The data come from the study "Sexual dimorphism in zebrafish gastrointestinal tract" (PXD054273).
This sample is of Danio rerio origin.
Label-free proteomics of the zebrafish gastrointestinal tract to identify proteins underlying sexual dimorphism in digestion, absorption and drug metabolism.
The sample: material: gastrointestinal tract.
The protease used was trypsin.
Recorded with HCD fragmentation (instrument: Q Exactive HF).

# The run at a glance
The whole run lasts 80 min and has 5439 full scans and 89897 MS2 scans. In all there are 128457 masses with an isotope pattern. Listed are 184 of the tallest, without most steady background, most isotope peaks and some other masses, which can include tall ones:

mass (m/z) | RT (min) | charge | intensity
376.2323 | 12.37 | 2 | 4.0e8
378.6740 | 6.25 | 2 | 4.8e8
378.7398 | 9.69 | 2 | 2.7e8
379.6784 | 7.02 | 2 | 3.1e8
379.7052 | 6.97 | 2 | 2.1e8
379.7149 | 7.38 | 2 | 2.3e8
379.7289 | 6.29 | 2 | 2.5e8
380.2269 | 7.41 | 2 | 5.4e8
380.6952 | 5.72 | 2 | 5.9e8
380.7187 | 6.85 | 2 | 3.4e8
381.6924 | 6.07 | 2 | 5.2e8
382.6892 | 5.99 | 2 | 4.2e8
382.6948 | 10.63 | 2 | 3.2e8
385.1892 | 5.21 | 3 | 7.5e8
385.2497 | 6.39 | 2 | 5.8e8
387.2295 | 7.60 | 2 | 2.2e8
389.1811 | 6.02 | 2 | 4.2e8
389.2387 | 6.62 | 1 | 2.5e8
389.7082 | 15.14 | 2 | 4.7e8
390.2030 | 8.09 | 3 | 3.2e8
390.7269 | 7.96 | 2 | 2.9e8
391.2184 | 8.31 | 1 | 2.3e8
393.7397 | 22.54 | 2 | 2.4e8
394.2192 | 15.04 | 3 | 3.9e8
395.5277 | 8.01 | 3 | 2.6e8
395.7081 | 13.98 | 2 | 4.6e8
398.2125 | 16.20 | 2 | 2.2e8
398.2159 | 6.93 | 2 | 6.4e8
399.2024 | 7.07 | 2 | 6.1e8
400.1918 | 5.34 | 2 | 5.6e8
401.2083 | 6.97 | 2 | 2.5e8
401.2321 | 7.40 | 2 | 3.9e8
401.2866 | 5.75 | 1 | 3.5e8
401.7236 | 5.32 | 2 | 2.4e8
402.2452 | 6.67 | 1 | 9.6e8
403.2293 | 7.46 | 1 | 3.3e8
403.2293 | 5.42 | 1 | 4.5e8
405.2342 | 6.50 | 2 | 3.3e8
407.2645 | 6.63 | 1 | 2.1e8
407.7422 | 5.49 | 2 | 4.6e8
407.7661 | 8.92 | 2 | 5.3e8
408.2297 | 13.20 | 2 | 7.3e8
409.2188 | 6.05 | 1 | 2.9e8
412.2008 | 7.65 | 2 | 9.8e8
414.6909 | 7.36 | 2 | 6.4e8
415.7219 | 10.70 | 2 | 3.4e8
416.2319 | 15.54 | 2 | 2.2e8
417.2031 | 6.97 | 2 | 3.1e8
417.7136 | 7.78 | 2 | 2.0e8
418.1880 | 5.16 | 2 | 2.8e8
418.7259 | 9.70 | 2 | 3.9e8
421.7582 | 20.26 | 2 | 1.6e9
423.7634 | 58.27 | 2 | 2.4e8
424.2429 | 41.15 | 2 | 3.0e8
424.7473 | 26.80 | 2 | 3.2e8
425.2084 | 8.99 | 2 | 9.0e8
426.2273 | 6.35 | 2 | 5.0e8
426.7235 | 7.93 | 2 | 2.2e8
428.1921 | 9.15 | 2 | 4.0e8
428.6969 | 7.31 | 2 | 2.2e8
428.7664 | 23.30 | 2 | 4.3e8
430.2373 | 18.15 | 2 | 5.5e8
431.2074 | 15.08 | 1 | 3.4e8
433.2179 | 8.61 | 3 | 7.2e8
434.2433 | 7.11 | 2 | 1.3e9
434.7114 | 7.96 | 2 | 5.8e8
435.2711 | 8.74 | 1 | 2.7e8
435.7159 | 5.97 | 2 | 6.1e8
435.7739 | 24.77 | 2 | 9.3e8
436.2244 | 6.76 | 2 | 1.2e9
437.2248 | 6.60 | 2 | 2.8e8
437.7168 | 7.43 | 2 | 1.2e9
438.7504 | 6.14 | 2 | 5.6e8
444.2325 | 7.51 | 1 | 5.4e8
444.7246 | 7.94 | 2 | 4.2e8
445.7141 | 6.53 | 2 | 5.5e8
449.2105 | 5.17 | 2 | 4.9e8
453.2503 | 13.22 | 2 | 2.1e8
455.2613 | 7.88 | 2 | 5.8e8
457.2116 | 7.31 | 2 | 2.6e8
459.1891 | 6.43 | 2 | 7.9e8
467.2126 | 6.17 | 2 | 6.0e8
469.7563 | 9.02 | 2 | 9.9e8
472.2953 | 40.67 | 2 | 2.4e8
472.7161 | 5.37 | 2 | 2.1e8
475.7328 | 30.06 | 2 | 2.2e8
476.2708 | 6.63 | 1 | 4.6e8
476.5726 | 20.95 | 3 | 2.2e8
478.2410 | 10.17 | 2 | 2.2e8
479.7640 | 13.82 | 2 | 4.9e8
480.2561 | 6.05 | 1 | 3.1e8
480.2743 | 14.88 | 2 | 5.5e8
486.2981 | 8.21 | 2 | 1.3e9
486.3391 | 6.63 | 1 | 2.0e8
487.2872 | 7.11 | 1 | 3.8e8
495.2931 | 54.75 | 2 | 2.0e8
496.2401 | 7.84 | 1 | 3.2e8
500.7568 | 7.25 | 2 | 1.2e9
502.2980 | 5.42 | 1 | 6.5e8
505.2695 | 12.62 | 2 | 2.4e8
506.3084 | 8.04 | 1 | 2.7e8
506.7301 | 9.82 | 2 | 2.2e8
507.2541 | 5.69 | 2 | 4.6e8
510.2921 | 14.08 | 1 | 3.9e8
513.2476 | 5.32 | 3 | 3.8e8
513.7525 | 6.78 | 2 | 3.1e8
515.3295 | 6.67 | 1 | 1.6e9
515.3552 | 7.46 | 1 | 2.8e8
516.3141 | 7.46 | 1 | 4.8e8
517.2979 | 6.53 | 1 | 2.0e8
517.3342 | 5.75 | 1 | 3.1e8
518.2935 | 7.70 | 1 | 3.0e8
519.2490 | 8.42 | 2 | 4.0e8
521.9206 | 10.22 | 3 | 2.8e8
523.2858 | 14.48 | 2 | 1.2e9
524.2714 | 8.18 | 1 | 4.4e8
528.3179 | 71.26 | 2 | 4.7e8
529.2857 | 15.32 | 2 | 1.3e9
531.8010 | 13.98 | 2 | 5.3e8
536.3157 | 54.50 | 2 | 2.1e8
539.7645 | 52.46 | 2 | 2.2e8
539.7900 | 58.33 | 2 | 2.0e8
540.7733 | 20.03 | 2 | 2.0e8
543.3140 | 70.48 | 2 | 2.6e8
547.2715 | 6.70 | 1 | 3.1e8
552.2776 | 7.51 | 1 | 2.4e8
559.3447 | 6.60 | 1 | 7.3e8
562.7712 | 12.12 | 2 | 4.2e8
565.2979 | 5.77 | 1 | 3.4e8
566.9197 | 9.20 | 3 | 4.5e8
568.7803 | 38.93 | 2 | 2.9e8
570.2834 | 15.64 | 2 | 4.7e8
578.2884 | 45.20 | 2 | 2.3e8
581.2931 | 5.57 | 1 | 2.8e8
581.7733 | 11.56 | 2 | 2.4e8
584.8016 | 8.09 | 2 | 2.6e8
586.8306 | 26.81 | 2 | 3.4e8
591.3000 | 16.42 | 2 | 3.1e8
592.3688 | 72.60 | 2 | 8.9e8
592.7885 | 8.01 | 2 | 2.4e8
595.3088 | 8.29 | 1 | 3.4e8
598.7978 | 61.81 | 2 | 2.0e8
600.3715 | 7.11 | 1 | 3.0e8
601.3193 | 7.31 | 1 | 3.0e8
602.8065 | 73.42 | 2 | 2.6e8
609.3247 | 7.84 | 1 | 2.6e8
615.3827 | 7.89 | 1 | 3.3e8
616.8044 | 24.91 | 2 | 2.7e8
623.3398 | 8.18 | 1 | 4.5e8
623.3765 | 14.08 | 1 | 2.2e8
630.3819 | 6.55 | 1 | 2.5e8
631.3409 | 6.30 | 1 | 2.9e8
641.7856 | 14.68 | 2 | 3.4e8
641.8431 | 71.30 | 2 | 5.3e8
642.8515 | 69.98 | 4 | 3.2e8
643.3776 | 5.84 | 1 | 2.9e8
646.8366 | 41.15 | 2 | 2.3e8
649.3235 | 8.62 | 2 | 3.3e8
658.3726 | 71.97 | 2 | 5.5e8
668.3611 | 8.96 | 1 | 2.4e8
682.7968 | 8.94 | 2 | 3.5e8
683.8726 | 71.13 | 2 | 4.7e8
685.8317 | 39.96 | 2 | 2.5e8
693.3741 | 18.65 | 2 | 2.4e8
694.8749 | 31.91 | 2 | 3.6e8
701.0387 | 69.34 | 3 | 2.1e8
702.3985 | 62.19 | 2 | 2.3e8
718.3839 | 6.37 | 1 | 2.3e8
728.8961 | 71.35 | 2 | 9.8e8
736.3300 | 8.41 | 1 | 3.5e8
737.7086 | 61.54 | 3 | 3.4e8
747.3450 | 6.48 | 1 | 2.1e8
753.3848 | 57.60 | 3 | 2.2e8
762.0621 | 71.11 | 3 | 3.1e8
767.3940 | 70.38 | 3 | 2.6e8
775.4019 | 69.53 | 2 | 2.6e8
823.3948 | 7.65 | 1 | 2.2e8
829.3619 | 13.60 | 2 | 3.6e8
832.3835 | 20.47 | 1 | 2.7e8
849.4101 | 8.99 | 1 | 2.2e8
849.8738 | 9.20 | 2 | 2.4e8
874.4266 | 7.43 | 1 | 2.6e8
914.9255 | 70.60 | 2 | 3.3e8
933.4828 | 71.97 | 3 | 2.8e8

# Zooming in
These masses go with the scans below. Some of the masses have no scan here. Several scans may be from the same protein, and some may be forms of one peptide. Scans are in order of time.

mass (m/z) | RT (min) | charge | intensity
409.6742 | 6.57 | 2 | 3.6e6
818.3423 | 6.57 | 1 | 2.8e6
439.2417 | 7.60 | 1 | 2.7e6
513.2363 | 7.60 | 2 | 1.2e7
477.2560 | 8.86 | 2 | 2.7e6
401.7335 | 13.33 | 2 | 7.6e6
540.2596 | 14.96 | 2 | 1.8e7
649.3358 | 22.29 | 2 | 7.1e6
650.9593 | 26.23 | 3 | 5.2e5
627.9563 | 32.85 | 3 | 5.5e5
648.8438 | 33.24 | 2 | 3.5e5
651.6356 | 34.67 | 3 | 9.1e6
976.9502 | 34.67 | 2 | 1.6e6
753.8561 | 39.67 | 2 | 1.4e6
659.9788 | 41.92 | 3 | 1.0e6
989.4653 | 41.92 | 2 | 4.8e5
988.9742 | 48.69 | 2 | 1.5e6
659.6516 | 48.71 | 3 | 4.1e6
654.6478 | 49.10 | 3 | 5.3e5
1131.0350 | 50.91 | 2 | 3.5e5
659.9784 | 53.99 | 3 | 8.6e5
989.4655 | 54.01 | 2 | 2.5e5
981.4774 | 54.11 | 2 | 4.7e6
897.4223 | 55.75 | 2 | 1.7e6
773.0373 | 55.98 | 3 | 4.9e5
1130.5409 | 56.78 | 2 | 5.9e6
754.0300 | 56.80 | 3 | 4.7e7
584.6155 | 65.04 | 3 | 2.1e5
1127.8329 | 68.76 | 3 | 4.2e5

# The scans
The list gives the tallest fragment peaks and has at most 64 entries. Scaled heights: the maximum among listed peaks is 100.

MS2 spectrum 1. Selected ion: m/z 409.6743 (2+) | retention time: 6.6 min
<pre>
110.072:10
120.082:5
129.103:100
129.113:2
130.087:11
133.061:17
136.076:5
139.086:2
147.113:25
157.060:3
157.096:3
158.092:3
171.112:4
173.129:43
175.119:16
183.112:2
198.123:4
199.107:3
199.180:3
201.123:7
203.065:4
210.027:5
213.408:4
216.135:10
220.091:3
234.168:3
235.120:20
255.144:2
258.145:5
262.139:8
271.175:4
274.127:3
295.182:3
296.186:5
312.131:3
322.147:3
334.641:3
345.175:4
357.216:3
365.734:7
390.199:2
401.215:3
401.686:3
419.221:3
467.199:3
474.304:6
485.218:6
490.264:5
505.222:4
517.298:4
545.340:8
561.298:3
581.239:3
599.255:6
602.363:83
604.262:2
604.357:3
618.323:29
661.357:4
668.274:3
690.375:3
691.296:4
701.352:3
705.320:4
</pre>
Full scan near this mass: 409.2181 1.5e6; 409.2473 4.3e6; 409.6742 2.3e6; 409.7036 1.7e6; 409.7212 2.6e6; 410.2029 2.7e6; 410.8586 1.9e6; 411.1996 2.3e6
Likeliest peptide: HPSYNSN
Probability correct: 95%
Protein: trypsin (prss1, Q561Z7)
Marked peaks: immonium H at 110.072, y1 at 133.061, immonium Y at 136.076, y2-NH3 at 203.065, y2 at 220.091, b2 at 235.120, b3 at 322.147, b6-H2O^2 at 334.641, b4-H2O at 467.199, b4 at 485.218, b5-H2O at 581.239, b5 at 599.255, b6-H2O at 668.274

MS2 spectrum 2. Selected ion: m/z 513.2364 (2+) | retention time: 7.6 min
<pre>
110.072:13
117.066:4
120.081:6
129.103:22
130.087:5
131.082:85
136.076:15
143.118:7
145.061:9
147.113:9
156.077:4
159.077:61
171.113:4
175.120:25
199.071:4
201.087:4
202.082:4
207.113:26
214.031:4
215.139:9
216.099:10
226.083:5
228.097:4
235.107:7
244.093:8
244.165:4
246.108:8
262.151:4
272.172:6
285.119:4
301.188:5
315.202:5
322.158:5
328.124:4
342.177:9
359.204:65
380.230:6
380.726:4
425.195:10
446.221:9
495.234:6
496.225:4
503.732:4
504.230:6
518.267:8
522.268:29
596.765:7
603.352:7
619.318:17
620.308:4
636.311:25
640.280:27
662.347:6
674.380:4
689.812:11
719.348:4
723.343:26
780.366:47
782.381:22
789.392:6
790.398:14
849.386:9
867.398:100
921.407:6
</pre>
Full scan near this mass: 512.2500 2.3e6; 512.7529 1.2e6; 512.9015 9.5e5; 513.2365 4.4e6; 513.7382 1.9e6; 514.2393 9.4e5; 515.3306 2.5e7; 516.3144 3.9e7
Likeliest peptide: SASGSNYPSR
Probability correct: 99%
Protein: trypsin (prss1, Q561Z7)
Marked peaks: int(SG-CO) at 117.066, a2 at 131.082, immonium Y at 136.076, int(SG) at 145.061, b2 at 159.077, y1 at 175.120, int(SN) at 202.082, int(ASG) at 216.099, b3-H2O at 228.097, b3 at 246.108, y2 at 262.151, b4-H2O at 285.119, y3-NH3 at 342.177, y3 at 359.204, y8-H2O^2 at 425.195, p-H2O^2 at 504.230, y4 at 522.268, y5 at 636.311, y6 at 723.343, y7 at 780.366, y8-H2O at 849.386, y8 at 867.398, y9-NH3 at 921.407

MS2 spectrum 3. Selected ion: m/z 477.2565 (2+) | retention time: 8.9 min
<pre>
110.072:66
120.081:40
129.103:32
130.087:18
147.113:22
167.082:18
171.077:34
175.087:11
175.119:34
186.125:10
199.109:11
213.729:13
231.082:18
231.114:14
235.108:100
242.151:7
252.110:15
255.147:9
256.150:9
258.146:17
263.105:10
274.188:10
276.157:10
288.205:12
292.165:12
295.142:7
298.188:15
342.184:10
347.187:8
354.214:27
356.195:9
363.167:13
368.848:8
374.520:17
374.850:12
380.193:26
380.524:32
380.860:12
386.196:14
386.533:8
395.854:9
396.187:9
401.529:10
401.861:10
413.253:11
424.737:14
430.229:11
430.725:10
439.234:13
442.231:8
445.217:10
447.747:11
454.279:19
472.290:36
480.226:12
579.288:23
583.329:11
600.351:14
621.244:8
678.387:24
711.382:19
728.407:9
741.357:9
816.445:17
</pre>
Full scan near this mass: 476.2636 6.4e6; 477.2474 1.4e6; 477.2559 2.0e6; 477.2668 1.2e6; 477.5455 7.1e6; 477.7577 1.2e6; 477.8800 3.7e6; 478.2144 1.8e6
Likeliest peptide: HNIDVVEK
Probability correct: 99%
Protein: a variant or close relative of trypsin (prss1, Q561Z7)
Marked peaks: immonium H at 110.072, y1-H2O at 129.103, y1-NH3 at 130.087, y1 at 147.113, b2 at 252.110, y2-H2O at 258.146, y2 at 276.157, b3-H2O at 347.187, b4 at 480.226, b5 at 579.288, y7 at 816.445

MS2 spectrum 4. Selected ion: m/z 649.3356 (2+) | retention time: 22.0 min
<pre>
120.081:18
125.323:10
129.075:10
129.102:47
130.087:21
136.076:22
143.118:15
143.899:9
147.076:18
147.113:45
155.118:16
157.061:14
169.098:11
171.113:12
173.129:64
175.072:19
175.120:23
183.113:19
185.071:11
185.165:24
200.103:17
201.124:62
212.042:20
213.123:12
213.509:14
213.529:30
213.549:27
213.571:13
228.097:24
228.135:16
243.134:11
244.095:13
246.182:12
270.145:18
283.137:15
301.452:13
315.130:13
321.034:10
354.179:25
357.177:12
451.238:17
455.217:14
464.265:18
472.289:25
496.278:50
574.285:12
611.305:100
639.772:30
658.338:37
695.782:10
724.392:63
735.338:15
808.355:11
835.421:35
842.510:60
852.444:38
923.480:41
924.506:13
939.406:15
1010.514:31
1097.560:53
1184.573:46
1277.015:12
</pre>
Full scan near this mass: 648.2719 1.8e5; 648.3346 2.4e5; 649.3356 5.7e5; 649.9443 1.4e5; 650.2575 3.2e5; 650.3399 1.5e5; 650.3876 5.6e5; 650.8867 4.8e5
Likeliest peptide: LSSSAQIN(+0.98)SYVK
Probability correct: 99%
Protein: trypsin (prss1, Q561Z7)
Marked peaks: y1-H2O at 129.102, y1-NH3 at 130.087, immonium Y at 136.076, int(SS-CO) at 147.076, y1 at 147.113, int(SS-H2O) at 157.061, a2 at 173.129, int(SS) at 175.072, b2-H2O at 183.113, int(AQ) at 200.103, b2 at 201.124, y2 at 246.182, b3-H2O at 270.145, y6-NH3^2 at 354.179, b4-H2O at 357.177, y4 at 496.278, b6 at 574.285, y5 at 611.305, y6 at 724.392, y7-NH3 at 835.421, y7 at 852.444, y8 at 923.480, y9 at 1010.514, y10 at 1097.560, y11 at 1184.573

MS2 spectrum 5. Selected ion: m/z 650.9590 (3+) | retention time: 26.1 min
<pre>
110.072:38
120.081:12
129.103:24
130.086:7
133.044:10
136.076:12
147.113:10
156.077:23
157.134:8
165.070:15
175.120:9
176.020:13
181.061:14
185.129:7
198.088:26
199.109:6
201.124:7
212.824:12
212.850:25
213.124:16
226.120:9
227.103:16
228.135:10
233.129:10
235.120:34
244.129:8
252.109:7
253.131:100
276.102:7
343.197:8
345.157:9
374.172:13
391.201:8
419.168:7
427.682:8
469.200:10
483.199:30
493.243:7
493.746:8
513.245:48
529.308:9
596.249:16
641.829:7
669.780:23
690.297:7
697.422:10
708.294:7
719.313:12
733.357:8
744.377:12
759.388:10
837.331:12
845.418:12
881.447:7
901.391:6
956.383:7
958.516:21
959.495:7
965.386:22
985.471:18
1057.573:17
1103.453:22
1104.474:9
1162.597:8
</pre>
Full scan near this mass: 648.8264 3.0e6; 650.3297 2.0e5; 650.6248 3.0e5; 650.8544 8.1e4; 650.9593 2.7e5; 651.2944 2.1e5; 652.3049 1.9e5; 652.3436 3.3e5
Likeliest peptide: DKFTQNM(+15.99)LC(+57.02)AGFMEGGK picked at isotope +1
Probability correct: 35%
Close rivals: something else (65%)
Protein: a variant or close relative of trypsin (prss1, Q561Z7), if the peptide is right
Marked peaks: immonium F at 120.081, y1-H2O at 129.103, y1-NH3 at 130.086, immonium C(cam) at 133.044, y1 at 147.113, b2-H2O at 226.120, b2-NH3 at 227.103, b2 at 244.129, b3-NH3 at 374.172, b3 at 391.201, y7-NH3 at 708.294, y9 at 956.383

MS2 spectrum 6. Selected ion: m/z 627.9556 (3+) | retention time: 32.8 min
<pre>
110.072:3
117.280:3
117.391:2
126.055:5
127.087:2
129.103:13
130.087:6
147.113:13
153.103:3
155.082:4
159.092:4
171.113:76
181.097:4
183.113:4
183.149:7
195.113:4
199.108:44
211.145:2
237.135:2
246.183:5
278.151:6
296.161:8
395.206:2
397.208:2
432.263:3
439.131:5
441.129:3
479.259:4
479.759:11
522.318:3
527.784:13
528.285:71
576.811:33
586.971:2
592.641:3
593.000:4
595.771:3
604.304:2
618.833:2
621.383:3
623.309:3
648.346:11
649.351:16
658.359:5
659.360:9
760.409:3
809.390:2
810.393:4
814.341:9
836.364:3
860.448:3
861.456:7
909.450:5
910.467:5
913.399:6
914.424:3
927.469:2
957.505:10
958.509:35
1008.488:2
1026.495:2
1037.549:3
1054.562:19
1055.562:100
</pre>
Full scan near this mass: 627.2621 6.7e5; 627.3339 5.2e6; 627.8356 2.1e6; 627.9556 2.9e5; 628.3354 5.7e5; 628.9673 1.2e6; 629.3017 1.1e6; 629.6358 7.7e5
Likeliest peptide: PLGDDDDKIVGGYEC(+57.02)TK
Probability correct: 75%
Close rivals: something else (25%)
Protein: trypsin (prss1, Q561Z7), if the peptide is right
Marked peaks: y1-H2O at 129.103, y1-NH3 at 130.087, y1 at 147.113, a2 at 183.149, b2 at 211.145, y7 at 814.341, y15^2 at 836.364, y9-H2O at 1008.488, y9 at 1026.495

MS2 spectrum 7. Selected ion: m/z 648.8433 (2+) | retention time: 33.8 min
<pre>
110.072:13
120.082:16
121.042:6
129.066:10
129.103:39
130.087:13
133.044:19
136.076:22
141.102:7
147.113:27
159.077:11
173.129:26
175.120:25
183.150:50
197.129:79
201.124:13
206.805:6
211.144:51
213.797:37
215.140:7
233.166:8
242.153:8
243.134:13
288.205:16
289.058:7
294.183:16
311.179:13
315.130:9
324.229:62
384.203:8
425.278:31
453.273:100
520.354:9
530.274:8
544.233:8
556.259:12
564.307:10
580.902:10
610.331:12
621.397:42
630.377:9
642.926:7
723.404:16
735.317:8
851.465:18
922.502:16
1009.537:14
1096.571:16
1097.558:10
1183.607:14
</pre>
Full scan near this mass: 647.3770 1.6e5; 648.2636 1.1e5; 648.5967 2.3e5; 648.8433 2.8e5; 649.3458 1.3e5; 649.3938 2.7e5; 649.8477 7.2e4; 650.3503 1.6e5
Compared with scan 4, the neutral mass is about 0.98 Da lighter. Recurring here: that scan's b2 and y1. Shifted by that mass: scan 4's y5 to 610.331, y6 to 723.404, y7 to 851.465, y8 to 922.502, y9 to 1009.537.
Likeliest peptide: LSSSAQINSYVK
Probability correct: 99%
Protein: trypsin (prss1, Q561Z7)
Marked peaks: y1-H2O at 129.103, y1-NH3 at 130.087, immonium Y at 136.076, y1 at 147.113, a2 at 173.129, b2 at 201.124, y5 at 610.331, y6 at 723.404, y7 at 851.465, y8 at 922.502, y9 at 1009.537, y10 at 1096.571, y11 at 1183.607

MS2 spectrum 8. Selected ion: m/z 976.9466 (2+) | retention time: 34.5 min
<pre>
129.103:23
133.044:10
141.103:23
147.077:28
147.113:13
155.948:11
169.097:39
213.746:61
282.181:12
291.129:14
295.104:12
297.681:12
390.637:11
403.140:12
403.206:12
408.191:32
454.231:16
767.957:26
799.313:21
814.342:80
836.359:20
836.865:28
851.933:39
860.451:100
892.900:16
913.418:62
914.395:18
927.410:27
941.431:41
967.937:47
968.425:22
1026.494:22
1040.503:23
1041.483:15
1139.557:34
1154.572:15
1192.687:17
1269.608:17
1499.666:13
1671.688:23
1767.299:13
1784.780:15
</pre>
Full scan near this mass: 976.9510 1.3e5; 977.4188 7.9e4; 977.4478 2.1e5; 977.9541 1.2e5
Likeliest peptide: APLGDDDDKIVGGYEC(+57.02)TK
Probability correct: 99%
Protein: trypsin (prss1, Q561Z7)
Marked peaks: y1-H2O at 129.103, immonium C(cam) at 133.044, a2 at 141.103, y1 at 147.113, b2 at 169.097, b3 at 282.181, y3 at 408.191, b5 at 454.231, b8 at 799.313, y7 at 814.342, y15^2 at 836.359, y15^2+i at 836.865, y16^2 at 892.900, y8 at 913.418, b9 at 927.410, y17^2 at 941.431, p-H2O^2 at 967.937, p-NH3^2 at 968.425, y9 at 1026.494, b10 at 1040.503, b11 at 1139.557, y10 at 1154.572, y11 at 1269.608, y13 at 1499.666, y15 at 1671.688, y16 at 1784.780

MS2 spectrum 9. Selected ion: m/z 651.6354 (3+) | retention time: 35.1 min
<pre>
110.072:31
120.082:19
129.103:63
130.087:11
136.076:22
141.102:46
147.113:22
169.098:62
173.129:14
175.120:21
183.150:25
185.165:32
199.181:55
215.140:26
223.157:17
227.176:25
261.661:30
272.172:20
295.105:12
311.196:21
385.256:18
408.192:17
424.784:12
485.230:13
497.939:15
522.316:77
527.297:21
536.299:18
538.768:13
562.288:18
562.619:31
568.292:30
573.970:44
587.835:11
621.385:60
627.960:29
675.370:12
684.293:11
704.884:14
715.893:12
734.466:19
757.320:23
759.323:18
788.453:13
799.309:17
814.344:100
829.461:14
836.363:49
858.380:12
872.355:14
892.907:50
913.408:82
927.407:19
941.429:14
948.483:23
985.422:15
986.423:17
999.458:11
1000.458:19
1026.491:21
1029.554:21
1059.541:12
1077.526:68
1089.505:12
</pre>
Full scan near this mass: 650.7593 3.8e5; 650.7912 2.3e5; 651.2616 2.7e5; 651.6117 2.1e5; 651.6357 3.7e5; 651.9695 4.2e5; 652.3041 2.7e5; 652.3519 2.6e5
The same neutral mass as scan 8, in a different charge state. Recurring here: that scan's y1, y3, y7, y8, y9, y15^2, y16^2 and y17^2.
Likeliest peptide: APLGDDDDKIVGGYEC(+57.02)TK
Probability correct: 99%
Protein: trypsin (prss1, Q561Z7)
Marked peaks: y1-H2O at 129.103, y1-NH3 at 130.087, immonium Y at 136.076, a2 at 141.102, y1 at 147.113, b2 at 169.098, y3 at 408.192, y17^3 at 627.960, y6 at 757.320, b8 at 799.309, y7 at 814.344, y15^2 at 836.363, y16^2 at 892.907, y8 at 913.408, b9 at 927.407, y17^2 at 941.429, y9 at 1026.491

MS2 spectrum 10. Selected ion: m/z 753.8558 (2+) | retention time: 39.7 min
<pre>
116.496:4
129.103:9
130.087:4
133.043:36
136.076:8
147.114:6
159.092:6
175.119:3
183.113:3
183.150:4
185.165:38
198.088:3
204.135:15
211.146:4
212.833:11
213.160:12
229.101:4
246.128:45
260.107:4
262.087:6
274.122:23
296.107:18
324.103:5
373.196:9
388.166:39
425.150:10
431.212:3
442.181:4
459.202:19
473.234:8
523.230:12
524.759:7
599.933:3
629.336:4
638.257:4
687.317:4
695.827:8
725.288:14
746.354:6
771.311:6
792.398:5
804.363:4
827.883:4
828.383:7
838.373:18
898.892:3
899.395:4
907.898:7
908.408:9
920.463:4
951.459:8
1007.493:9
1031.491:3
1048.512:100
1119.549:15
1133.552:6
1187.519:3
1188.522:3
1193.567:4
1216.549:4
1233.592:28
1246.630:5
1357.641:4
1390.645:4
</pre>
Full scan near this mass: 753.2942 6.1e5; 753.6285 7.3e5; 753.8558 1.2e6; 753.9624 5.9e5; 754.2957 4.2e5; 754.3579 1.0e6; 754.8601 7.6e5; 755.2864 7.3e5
Likeliest peptide: C(+57.02)LNAPILSDSTC(+57.02)R
Probability correct: 99%
Protein: trypsin (prss1, Q561Z7)
Marked peaks: a1 at 133.043, y1 at 175.119, int(PI-CO) at 183.150, int(PI) at 211.146, a2 at 246.128, int(TC(+57.02)) at 262.087, b2 at 274.122, b3 at 388.166, b4-NH3 at 442.181, b4 at 459.202, y4 at 523.230, y9^2 at 524.759, y5 at 638.257, y6 at 725.288, y7 at 838.373, y8 at 951.459, y9-NH3 at 1031.491, y9 at 1048.512, y10 at 1119.549, y11 at 1233.592

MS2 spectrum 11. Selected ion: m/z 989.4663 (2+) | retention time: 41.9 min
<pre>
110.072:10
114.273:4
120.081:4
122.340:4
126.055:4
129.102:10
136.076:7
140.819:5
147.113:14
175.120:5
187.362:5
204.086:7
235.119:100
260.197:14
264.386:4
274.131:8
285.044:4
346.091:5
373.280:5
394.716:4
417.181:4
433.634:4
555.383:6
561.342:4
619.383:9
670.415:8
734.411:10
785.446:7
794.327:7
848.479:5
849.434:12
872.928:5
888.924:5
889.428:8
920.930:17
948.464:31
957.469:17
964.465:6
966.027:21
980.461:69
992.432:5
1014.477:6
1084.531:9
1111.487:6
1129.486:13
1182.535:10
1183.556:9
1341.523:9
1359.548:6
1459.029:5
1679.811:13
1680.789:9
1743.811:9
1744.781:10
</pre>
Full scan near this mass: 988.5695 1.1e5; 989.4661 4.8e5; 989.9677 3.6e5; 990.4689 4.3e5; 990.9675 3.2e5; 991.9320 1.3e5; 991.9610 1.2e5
Likeliest peptide: HPSYNSNTLDN(+0.98)DVM(+15.99)LIK
Probability correct: 99%
Protein: trypsin (prss1, Q561Z7)
Marked peaks: immonium H at 110.072, y1-H2O at 129.102, immonium Y at 136.076, y1 at 147.113, b2 at 235.119, y2 at 260.197, y3 at 373.280, y5-CH4SO at 555.383, y5 at 619.383, y6-CH4SO at 670.415, y6 at 734.411, b14-H2O^2 at 794.327, y7 at 849.434, y16^2 at 920.930, p-CH4SO^2 at 957.469, y8 at 964.465, p-H2O^2 at 980.461, b9 at 1014.477, b10-H2O at 1111.487, b10 at 1129.486, b12-H2O at 1341.523, b12 at 1359.548, y15-CH4SO at 1679.811, y15 at 1743.811

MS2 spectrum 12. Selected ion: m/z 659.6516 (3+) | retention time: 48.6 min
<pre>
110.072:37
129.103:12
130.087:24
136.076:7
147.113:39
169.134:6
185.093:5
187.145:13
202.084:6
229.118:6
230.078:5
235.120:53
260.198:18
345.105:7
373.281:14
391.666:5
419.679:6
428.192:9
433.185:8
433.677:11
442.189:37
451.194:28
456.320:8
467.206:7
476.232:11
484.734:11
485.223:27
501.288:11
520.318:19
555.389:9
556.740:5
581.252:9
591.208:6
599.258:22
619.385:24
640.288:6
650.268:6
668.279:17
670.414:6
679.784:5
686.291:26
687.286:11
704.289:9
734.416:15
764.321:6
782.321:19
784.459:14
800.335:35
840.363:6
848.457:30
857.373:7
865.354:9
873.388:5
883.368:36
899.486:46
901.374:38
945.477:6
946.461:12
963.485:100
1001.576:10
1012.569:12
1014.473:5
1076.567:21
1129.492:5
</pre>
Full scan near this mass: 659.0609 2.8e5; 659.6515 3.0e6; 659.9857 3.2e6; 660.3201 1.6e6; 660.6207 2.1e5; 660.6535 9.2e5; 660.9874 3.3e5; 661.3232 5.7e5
Relative to scan 11, this peptide measures about 0.99 Da lighter. The peaks in common include that scan's b2, b9, b10, y1, y2, y3, y5 and y6. Shifted by that mass: scan 11's y7 to 848.457, y8 to 963.485.
Likeliest peptide: HPSYNSNTLDNDVM(+15.99)LIK
Probability correct: 99%
Protein: trypsin (prss1, Q561Z7)
Marked peaks: immonium H at 110.072, y1-H2O at 129.103, y1-NH3 at 130.087, immonium Y at 136.076, y1 at 147.113, int(PS) at 185.093, y3^2 at 187.145, int(NS) at 202.084, int(LD) at 229.118, int(DN) at 230.078, b2 at 235.120, y2 at 260.198, int(DND) at 345.105, y3 at 373.281, b7-H2O^2 at 391.666, b8-H2O^2 at 442.189, b8^2 at 451.194, y4-CH4SO at 456.320, b4-H2O at 467.206, y4 at 520.318, y5-CH4SO at 555.389, b10-NH3^2 at 556.740, b5-H2O at 581.252, b5 at 599.258, y5 at 619.385, b6-H2O at 668.279, y6-CH4SO at 670.414, b12^2 at 679.784, b6 at 686.291, y6 at 734.416, b7-H2O at 782.321, y7-CH4SO at 784.459, b7 at 800.335, y7 at 848.457, a8 at 873.388, b8-H2O at 883.368, y8-CH4SO at 899.486, b8 at 901.374, y8-H2O at 945.477, y8-NH3 at 946.461, y8 at 963.485, y9-CH4SO at 1012.569, b9 at 1014.473, y9 at 1076.567, b10 at 1129.492

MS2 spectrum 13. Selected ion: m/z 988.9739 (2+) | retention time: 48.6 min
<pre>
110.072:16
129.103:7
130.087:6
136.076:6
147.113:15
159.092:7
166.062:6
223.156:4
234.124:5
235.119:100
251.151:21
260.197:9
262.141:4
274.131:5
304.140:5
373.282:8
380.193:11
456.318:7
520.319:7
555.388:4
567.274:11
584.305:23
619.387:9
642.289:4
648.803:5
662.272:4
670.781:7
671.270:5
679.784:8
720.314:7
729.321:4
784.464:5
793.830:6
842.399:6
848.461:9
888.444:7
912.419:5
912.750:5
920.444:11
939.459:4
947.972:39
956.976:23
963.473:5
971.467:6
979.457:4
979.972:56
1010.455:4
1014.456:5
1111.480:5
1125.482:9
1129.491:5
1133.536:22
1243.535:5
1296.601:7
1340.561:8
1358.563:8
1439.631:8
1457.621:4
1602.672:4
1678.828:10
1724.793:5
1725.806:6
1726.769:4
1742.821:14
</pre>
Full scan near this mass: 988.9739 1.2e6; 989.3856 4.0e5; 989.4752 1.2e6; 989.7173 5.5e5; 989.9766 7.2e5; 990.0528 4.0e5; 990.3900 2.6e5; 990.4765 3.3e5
The same neutral mass as scan 12, in a different charge state and at about the same time. The peaks in common include scan 12's b12^2, y1, y2, y3, y4, y5, y7 and y8.
Likeliest peptide: HPSYNSNTLDNDVM(+15.99)LIK
Probability correct: 99%
Protein: trypsin (prss1, Q561Z7)
Marked peaks: immonium H at 110.072, y1-H2O at 129.103, y1-NH3 at 130.087, immonium Y at 136.076, y1 at 147.113, b2 at 235.119, y2 at 260.197, b3-H2O at 304.140, y3 at 373.282, y4-CH4SO at 456.318, y4 at 520.319, y5-CH4SO at 555.388, y5 at 619.387, b12-H2O^2 at 670.781, b12-NH3^2 at 671.270, b12^2 at 679.784, b13-H2O^2 at 720.314, b13^2 at 729.321, b14-H2O^2 at 793.830, y7 at 848.461, y16-CH4SO^2 at 888.444, y16^2 at 920.444, p-CH4SO^2 at 956.976, y8 at 963.473, p-H2O^2 at 979.972, b9 at 1014.456, b10-H2O at 1111.480, b10 at 1129.491, b11 at 1243.535, b12-H2O at 1340.561, b12 at 1358.563, b13-H2O at 1439.631, b13 at 1457.621, y15-CH4SO at 1678.828, y15-H2O at 1724.793, y15-NH3 at 1725.806, y15 at 1742.821

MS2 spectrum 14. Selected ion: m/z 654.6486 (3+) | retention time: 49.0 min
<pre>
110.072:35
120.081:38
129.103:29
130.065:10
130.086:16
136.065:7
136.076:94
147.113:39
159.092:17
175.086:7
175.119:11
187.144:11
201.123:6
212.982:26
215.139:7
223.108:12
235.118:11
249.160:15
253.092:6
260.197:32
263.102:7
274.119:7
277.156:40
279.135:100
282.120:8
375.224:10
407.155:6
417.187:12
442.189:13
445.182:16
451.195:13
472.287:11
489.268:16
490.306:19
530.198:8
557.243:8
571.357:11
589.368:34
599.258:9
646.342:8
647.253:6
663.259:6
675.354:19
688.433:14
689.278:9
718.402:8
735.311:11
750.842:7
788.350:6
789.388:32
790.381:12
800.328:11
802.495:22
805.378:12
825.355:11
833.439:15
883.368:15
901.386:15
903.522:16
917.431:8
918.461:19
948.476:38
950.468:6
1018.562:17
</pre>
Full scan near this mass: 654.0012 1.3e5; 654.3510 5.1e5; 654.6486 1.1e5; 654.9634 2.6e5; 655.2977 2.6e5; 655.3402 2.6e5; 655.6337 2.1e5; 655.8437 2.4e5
Compared with scan 11, this peptide measures about 15.99 Da lighter. Shared peaks include scan 11's b2, y1 and y2. Shifted by that mass: that scan's y7 to 833.439, y8 to 948.476.
Likeliest peptide: HPSYNSNTLDN(+0.98)DVMLIK
Probability correct: 90%
Protein: trypsin (prss1, Q561Z7)
Marked peaks: immonium H at 110.072, y1-H2O at 129.103, y1-NH3 at 130.086, immonium Y at 136.076, y1 at 147.113, y3^2 at 187.144, b2 at 235.118, y2 at 260.197, b8-H2O^2 at 442.189, b8^2 at 451.195, b5 at 599.258, b7 at 800.328, y7 at 833.439, b8-H2O at 883.368, b8 at 901.386, y8 at 948.476

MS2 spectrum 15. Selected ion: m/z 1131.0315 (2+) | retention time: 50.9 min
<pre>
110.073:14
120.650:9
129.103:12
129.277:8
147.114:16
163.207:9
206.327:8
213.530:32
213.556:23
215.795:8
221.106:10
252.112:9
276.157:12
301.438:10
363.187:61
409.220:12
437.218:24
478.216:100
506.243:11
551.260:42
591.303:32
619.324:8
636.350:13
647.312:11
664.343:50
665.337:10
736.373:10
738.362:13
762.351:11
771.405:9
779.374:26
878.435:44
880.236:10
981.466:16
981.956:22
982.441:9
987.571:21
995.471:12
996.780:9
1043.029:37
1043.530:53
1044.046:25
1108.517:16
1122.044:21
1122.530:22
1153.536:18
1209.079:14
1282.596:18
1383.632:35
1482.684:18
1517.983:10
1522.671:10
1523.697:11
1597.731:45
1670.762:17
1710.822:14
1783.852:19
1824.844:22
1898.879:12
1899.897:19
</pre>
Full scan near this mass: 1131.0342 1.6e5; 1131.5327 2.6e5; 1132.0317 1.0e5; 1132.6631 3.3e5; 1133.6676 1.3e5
Likeliest peptide: LGEHNIDVTEGTEQFIN(+0.98)SEK
Probability correct: 99%
Protein: trypsin (prss1, Q561Z7)
Marked peaks: immonium H at 110.073, y1-H2O at 129.103, y1 at 147.114, int(HN) at 252.112, y2 at 276.157, y3 at 363.187, a4 at 409.220, b4 at 437.218, y4 at 478.216, b5 at 551.260, y5 at 591.303, a6 at 636.350, b6-NH3 at 647.312, b6 at 664.343, y6 at 738.362, b14^2 at 762.351, b7 at 779.374, b8 at 878.435, y17^2 at 981.466, y8 at 995.471, b10 at 1108.517, p-H2O^2 at 1122.044, p-NH3^2 at 1122.530, y10 at 1153.536, y11 at 1282.596, y12 at 1383.632, y13 at 1482.684, b14 at 1523.697, y14 at 1597.731, b15 at 1670.762, y15 at 1710.822, b16 at 1783.852, y16 at 1824.844, b17 at 1898.879, b17+i at 1899.897

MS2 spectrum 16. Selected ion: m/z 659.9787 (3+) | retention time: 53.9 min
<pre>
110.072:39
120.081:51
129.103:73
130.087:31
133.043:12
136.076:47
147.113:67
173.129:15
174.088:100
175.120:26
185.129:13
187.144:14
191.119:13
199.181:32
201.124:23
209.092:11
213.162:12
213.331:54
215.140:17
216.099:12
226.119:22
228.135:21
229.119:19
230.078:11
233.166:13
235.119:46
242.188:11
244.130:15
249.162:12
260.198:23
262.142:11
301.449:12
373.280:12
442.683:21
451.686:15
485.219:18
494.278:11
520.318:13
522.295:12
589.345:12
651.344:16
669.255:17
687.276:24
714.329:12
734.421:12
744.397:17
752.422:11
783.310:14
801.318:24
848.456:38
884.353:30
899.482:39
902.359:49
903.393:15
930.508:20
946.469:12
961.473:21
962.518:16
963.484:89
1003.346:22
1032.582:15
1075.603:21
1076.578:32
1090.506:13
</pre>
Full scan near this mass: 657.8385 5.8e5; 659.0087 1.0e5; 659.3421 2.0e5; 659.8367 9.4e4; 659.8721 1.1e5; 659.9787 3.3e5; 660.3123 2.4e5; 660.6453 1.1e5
The same neutral mass as scan 11, in a different charge state, but 12 min later. A modification may sit on another residue here, which would move the fragments between the two sites. Shared peaks include that scan's b2, y1, y2, y3 and y6.
Likeliest peptide: HPSYN(+0.98)SNTLDNDVM(+15.99)LIK
Probability correct: 90%
Protein: trypsin (prss1, Q561Z7)
Marked peaks: immonium H at 110.072, y1-H2O at 129.103, y1-NH3 at 130.087, immonium Y at 136.076, y1 at 147.113, y3^2 at 187.144, int(LD-CO) at 201.124, int(TL) at 215.140, int(NT) at 216.099, int(LD) at 229.119, int(DN) at 230.078, b2 at 235.119, y2-H2O at 242.188, y2 at 260.198, y3 at 373.280, b8-H2O^2 at 442.683, b8^2 at 451.686, b4 at 485.219, y4 at 520.318, b6-H2O at 669.255, b6 at 687.276, y6 at 734.421, b7-H2O at 783.310, b7 at 801.318, y7 at 848.456, b8-H2O at 884.353, y8-CH4SO at 899.482, b8 at 902.359, y8-NH3 at 946.469, y8 at 963.484, y9 at 1076.578

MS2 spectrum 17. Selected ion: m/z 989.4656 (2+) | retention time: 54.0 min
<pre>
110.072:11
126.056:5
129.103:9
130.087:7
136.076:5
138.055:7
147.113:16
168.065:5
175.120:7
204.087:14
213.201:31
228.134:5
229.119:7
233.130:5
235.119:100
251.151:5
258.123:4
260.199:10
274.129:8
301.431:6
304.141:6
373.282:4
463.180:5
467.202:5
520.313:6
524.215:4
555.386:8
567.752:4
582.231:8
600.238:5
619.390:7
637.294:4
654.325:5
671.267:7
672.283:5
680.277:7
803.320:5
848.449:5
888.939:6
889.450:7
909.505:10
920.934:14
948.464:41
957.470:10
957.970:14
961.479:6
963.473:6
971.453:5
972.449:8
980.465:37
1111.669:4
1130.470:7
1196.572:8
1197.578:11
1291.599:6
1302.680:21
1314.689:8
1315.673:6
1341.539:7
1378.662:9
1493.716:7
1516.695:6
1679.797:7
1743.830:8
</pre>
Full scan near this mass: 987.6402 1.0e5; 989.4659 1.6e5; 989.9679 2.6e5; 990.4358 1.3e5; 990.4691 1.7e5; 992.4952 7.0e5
Same precursor as scan 11, but 12 min later. A modification may sit on another residue here, which would move the fragments between the two sites. The peaks in common include scan 11's b2, y1, y2, y3, y5, y15 and y16^2.
Likeliest peptide: HPSYN(+0.98)SNTLDNDVM(+15.99)LIK
Probability correct: 95%
Protein: trypsin (prss1, Q561Z7)
Marked peaks: immonium H at 110.072, y1-H2O at 129.103, y1-NH3 at 130.087, immonium Y at 136.076, y1 at 147.113, int(LD) at 229.119, b2 at 235.119, y2 at 260.199, b3-H2O at 304.141, y3 at 373.282, int(PSYN(+0.98)) at 463.180, b4-H2O at 467.202, y4 at 520.313, y5-CH4SO at 555.386, b5-H2O at 582.231, b5 at 600.238, y5 at 619.390, b12-H2O^2 at 671.267, b12^2 at 680.277, b14^2 at 803.320, y7 at 848.449, y16-CH4SO^2 at 888.939, y16^2 at 920.934, p-CH4SO^2 at 957.470, p-CH4SO^2+i at 957.970, y8 at 963.473, p-H2O^2 at 980.465, b10 at 1130.470, y12-CH4SO at 1314.689, b12-H2O at 1341.539, y12 at 1378.662, y13 at 1493.716, y15 at 1743.830

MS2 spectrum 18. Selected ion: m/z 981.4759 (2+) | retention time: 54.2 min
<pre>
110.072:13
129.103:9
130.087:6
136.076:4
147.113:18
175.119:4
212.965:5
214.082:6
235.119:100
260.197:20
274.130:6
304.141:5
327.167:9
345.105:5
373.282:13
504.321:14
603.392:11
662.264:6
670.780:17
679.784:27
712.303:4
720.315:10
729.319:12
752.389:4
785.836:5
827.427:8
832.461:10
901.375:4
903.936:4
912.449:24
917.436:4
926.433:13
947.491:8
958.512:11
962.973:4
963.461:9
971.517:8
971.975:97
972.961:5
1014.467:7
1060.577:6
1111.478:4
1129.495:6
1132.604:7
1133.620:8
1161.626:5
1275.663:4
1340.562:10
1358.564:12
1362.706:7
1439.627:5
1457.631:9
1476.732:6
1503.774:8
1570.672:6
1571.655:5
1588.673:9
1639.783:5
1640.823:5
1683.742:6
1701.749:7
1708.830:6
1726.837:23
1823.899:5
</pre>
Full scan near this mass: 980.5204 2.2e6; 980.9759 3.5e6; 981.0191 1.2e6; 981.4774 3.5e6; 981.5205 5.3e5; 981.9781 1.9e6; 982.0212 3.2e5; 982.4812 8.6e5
Likeliest peptide: HPSYNSNTLDNDVMLIK picked at isotope +1
Probability correct: 99%
Protein: trypsin (prss1, Q561Z7)
Marked peaks: immonium H at 110.072, y1-H2O at 129.103, y1-NH3 at 130.087, immonium Y at 136.076, y1 at 147.113, b2 at 235.119, y2 at 260.197, b3-H2O at 304.141, int(DND) at 345.105, y3 at 373.282, y4 at 504.321, y5 at 603.392, b12-H2O^2 at 670.780, b12^2 at 679.784, b13-H2O^2 at 720.315, b13^2 at 729.319, b14-H2O^2 at 785.836, y7 at 832.461, b8 at 901.375, y16-NH3^2 at 903.936, y16^2 at 912.449, y8 at 947.491, p-H2O^2 at 971.975, b9 at 1014.467, y9 at 1060.577, b10-H2O at 1111.478, b10 at 1129.495, y10 at 1161.626, y11 at 1275.663, b12-H2O at 1340.562, b12 at 1358.564, y12 at 1362.706, b13-H2O at 1439.627, b13 at 1457.631, y13 at 1476.732, b14-H2O at 1570.672, b14-NH3 at 1571.655, b14 at 1588.673, b15-H2O at 1683.742, b15 at 1701.749, y15-H2O at 1708.830, y15 at 1726.837, y16 at 1823.899

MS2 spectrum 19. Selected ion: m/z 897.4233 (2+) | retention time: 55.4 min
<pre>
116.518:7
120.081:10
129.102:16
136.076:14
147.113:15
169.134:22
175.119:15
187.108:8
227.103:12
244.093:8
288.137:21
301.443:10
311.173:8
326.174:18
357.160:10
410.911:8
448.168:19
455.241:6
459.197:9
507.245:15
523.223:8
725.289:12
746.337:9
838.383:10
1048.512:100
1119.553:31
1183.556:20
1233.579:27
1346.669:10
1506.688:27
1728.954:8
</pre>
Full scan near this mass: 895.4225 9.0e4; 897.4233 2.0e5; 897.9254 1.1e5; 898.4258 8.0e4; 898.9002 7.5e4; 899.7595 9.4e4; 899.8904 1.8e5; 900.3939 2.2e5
Relative to scan 10, the neutral mass is about 287.13 Da heavier. Recurring here: that scan's y1, y4, y6, y7, y9, y10 and y11. Shifted by that mass: that scan's b4 to 746.337 (b6 here).
Likeliest peptide: (+43.01)-LMC(+57.02)LNAPILSDSTC(+57.02)R
Probability correct: 80%
Close rivals: something else (20%)
Protein: trypsin (prss1, Q561Z7), if the peptide is right
Marked peaks: a1 at 129.102, y1 at 175.119, b2 at 288.137, b3 at 448.168, y4 at 523.223, y6 at 725.289, b6 at 746.337, y7 at 838.383, y9 at 1048.512, y10 at 1119.553, y11 at 1233.579, y12 at 1346.669, y13 at 1506.688

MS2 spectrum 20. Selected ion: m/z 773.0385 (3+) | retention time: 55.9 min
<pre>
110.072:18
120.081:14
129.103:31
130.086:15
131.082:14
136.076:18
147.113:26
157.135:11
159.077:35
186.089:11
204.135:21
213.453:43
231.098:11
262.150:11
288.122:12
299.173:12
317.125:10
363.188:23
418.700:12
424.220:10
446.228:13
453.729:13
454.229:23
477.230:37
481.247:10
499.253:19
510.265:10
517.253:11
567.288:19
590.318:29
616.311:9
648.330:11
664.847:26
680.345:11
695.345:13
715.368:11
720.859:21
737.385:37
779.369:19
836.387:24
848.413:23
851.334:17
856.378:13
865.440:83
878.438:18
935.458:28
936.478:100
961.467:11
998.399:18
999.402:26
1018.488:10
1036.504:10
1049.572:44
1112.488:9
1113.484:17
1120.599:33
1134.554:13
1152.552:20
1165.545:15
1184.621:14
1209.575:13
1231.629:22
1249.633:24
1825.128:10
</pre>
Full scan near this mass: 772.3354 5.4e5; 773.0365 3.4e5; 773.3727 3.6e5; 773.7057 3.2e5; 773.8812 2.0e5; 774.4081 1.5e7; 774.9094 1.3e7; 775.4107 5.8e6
Likeliest peptide: LGEH(+57.02)NIDVTEGTEQFINSEK
Probability correct: 35%
Close rivals: LGEHNID(+57.02)VTEGTEQFINSEK (20%); LGE(+57.02)HNIDVTEGTEQFINSEK (15%); something else (30%)
The peaks do not settle the modification site.
Protein: trypsin (prss1, Q561Z7), if the peptide is right
Marked peaks under the best match: immonium H at 110.072, immonium F at 120.081, y1-H2O at 129.103, y1-NH3 at 130.086, y1 at 147.113, y3 at 363.188, b7^2 at 418.700, y7-H2O^2 at 424.220, y4 at 477.230, y5 at 590.318, y6 at 737.385, b7 at 836.387, y7-NH3 at 848.413, y7 at 865.440, b8 at 935.458, b9-H2O at 1018.488, b9 at 1036.504, y10-H2O at 1134.554, y10 at 1152.552, b10 at 1165.545

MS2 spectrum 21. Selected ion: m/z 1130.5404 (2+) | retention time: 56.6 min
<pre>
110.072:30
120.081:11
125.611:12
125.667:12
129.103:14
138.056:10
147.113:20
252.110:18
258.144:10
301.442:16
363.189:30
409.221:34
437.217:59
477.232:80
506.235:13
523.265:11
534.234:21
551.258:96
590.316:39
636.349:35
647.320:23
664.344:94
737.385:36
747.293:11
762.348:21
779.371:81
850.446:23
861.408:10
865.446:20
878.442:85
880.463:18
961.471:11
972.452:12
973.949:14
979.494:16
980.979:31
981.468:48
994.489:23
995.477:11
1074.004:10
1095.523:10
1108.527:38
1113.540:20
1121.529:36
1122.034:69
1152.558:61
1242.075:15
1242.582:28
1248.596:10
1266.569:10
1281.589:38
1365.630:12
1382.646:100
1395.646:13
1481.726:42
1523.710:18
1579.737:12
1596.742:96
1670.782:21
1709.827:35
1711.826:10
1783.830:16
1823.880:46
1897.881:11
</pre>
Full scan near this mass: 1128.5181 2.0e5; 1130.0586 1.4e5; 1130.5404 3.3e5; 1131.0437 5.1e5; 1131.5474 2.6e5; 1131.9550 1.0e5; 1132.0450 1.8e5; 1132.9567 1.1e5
Against scan 15, this peptide measures about 0.98 Da lighter. Shared peaks include that scan's b7, b8, b10, b14, b14^2, b15, y1 and y3. Moved by the same mass: that scan's b17 to 1897.881, y4 to 477.232, y5 to 590.316, y6 to 737.385, y8 to 994.489.
Likeliest peptide: LGEHNIDVTEGTEQFINSEK
Probability correct: 99%
Protein: trypsin (prss1, Q561Z7)
Marked peaks: immonium H at 110.072, immonium F at 120.081, y1-H2O at 129.103, y1 at 147.113, int(HN) at 252.110, y2-H2O at 258.144, y3 at 363.189, a4 at 409.221, b4 at 437.217, y4 at 477.232, a5 at 523.265, b5-NH3 at 534.234, b5 at 551.258, y5 at 590.316, a6 at 636.349, b6-NH3 at 647.320, b6 at 664.344, y6 at 737.385, b14^2 at 762.348, b7 at 779.371, a8 at 850.446, b8-NH3 at 861.408, y7 at 865.446, b8 at 878.442, b9-H2O at 961.471, y17-NH3^2 at 972.452, b9 at 979.494, y17^2 at 980.979, y8 at 994.489, y19^2 at 1074.004, y9 at 1095.523, b10 at 1108.527, p-H2O^2 at 1121.529, p-NH3^2 at 1122.034, y10 at 1152.558, b12-H2O at 1248.596, y11 at 1281.589, y12-NH3 at 1365.630, y12 at 1382.646, b13 at 1395.646, y13 at 1481.726, b14 at 1523.710, y14-NH3 at 1579.737, y14 at 1596.742, b15 at 1670.782, y15 at 1709.827, y16 at 1823.880, b17 at 1897.881

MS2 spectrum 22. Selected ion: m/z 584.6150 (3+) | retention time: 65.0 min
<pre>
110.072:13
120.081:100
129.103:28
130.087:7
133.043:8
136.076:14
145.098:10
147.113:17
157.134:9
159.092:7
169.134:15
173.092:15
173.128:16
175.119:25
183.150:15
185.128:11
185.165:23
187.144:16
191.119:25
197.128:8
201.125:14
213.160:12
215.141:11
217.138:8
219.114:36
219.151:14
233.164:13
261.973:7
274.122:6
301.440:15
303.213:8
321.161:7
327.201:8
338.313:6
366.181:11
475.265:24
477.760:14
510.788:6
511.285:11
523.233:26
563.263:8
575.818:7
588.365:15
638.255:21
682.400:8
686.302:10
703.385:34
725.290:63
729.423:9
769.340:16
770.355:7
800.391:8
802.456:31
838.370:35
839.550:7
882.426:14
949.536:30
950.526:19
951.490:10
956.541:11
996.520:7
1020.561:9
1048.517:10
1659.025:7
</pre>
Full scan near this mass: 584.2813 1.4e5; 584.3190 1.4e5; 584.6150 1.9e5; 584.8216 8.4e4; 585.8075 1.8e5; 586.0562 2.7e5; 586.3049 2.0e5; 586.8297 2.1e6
Likeliest peptide: LMC(+57.02)LNAPILSDSTC(+57.02)R picked at isotope +1
Probability correct: 98%
Protein: trypsin (prss1, Q561Z7)
Marked peaks: immonium C(cam) at 133.043, y1 at 175.119, a2 at 217.138, y4 at 523.233, y5 at 638.255, b6-NH3 at 686.302, y6 at 725.290, b7 at 800.391, y7 at 838.370, y9 at 1048.517

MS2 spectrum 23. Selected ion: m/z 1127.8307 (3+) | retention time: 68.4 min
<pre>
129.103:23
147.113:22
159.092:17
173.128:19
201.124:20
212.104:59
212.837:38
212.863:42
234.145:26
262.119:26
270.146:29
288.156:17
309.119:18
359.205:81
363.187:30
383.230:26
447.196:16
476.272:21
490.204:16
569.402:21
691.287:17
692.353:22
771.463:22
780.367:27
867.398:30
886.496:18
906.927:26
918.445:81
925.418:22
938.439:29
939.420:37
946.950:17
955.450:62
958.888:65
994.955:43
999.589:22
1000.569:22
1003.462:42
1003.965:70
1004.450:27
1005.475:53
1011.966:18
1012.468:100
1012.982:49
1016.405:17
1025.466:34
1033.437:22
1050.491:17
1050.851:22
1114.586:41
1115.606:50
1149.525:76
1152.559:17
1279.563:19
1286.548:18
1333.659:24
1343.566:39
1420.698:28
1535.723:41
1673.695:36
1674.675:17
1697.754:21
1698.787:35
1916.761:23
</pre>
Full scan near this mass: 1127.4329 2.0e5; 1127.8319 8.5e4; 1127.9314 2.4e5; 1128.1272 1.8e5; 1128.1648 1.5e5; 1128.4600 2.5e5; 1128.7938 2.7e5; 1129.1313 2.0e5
Relative to scan 2, this peptide measures about 2356.01 Da heavier. Shared peaks include that scan's y3, y7 and y8.
Likeliest peptide: TVSLPSSC(+57.02)ASSGTSC(+57.02)LISGWGNM(+15.99)SASGSNYPSR
Probability correct: 90%
Protein: trypsin (prss1, Q561Z7)
Marked peaks: immonium W at 159.092, a2 at 173.128, b2 at 201.124, b3-H2O at 270.146, b3 at 288.156, y3 at 359.205, b4-H2O at 383.230, y7 at 780.367, y8 at 867.398, y9 at 938.439, y10 at 1025.466, y13-CH4SO at 1279.563, y12 at 1286.548, y13 at 1343.566, y16 at 1673.695

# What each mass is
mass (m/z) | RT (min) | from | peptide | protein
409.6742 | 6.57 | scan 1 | HPSYNSN | prss1
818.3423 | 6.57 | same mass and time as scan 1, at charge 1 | HPSYNSN | prss1
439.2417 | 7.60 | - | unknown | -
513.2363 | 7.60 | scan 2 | SASGSNYPSR | prss1
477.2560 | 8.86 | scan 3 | HNIDVVEK | a variant or close relative of prss1
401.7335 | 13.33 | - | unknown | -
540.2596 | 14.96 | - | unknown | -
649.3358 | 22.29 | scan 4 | LSSSAQIN(+0.98)SYVK | prss1
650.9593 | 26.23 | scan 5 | DKFTQNM(+15.99)LC(+57.02)AGFMEGGK picked at isotope +1 (only a guess) | a variant or close relative of prss1, if the peptide is right
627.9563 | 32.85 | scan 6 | PLGDDDDKIVGGYEC(+57.02)TK (uncertain) | prss1, if the peptide is right
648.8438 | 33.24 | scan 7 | LSSSAQINSYVK | prss1
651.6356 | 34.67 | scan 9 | APLGDDDDKIVGGYEC(+57.02)TK | prss1
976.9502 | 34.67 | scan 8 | APLGDDDDKIVGGYEC(+57.02)TK | prss1
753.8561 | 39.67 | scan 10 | C(+57.02)LNAPILSDSTC(+57.02)R | prss1
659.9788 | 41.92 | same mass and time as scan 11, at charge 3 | HPSYNSNTLDN(+0.98)DVM(+15.99)LIK | prss1
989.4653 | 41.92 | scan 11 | HPSYNSNTLDN(+0.98)DVM(+15.99)LIK | prss1
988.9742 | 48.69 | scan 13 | HPSYNSNTLDNDVM(+15.99)LIK | prss1
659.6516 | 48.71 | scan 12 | HPSYNSNTLDNDVM(+15.99)LIK | prss1
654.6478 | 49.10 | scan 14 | HPSYNSNTLDN(+0.98)DVMLIK | prss1
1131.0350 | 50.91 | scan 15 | LGEHNIDVTEGTEQFIN(+0.98)SEK | prss1
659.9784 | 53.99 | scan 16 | HPSYN(+0.98)SNTLDNDVM(+15.99)LIK | prss1
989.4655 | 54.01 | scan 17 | HPSYN(+0.98)SNTLDNDVM(+15.99)LIK | prss1
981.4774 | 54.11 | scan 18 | HPSYNSNTLDNDVMLIK picked at isotope +1 | prss1
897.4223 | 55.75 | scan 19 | (+43.01)-LMC(+57.02)LNAPILSDSTC(+57.02)R (uncertain) | prss1, if the peptide is right
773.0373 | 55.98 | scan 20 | LGEH(+57.02)NIDVTEGTEQFINSEK (only a guess) | prss1, if the peptide is right
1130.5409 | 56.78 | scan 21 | LGEHNIDVTEGTEQFINSEK | prss1
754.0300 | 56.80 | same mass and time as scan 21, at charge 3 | LGEHNIDVTEGTEQFINSEK | prss1
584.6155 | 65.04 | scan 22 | LMC(+57.02)LNAPILSDSTC(+57.02)R picked at isotope +1 | prss1
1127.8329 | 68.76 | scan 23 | TVSLPSSC(+57.02)ASSGTSC(+57.02)LISGWGNM(+15.99)SASGSNYPSR | prss1

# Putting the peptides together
- Scans 1, 2, 3, 4, 7, 8, 9, 10, 11, 12, 13, 14, 15, 16, 17, 18, 21, 22 and 23: 10 peptides of trypsin (prss1, Q561Z7) or of its close relatives. Scans 5, 6, 19 and 20 may belong here too.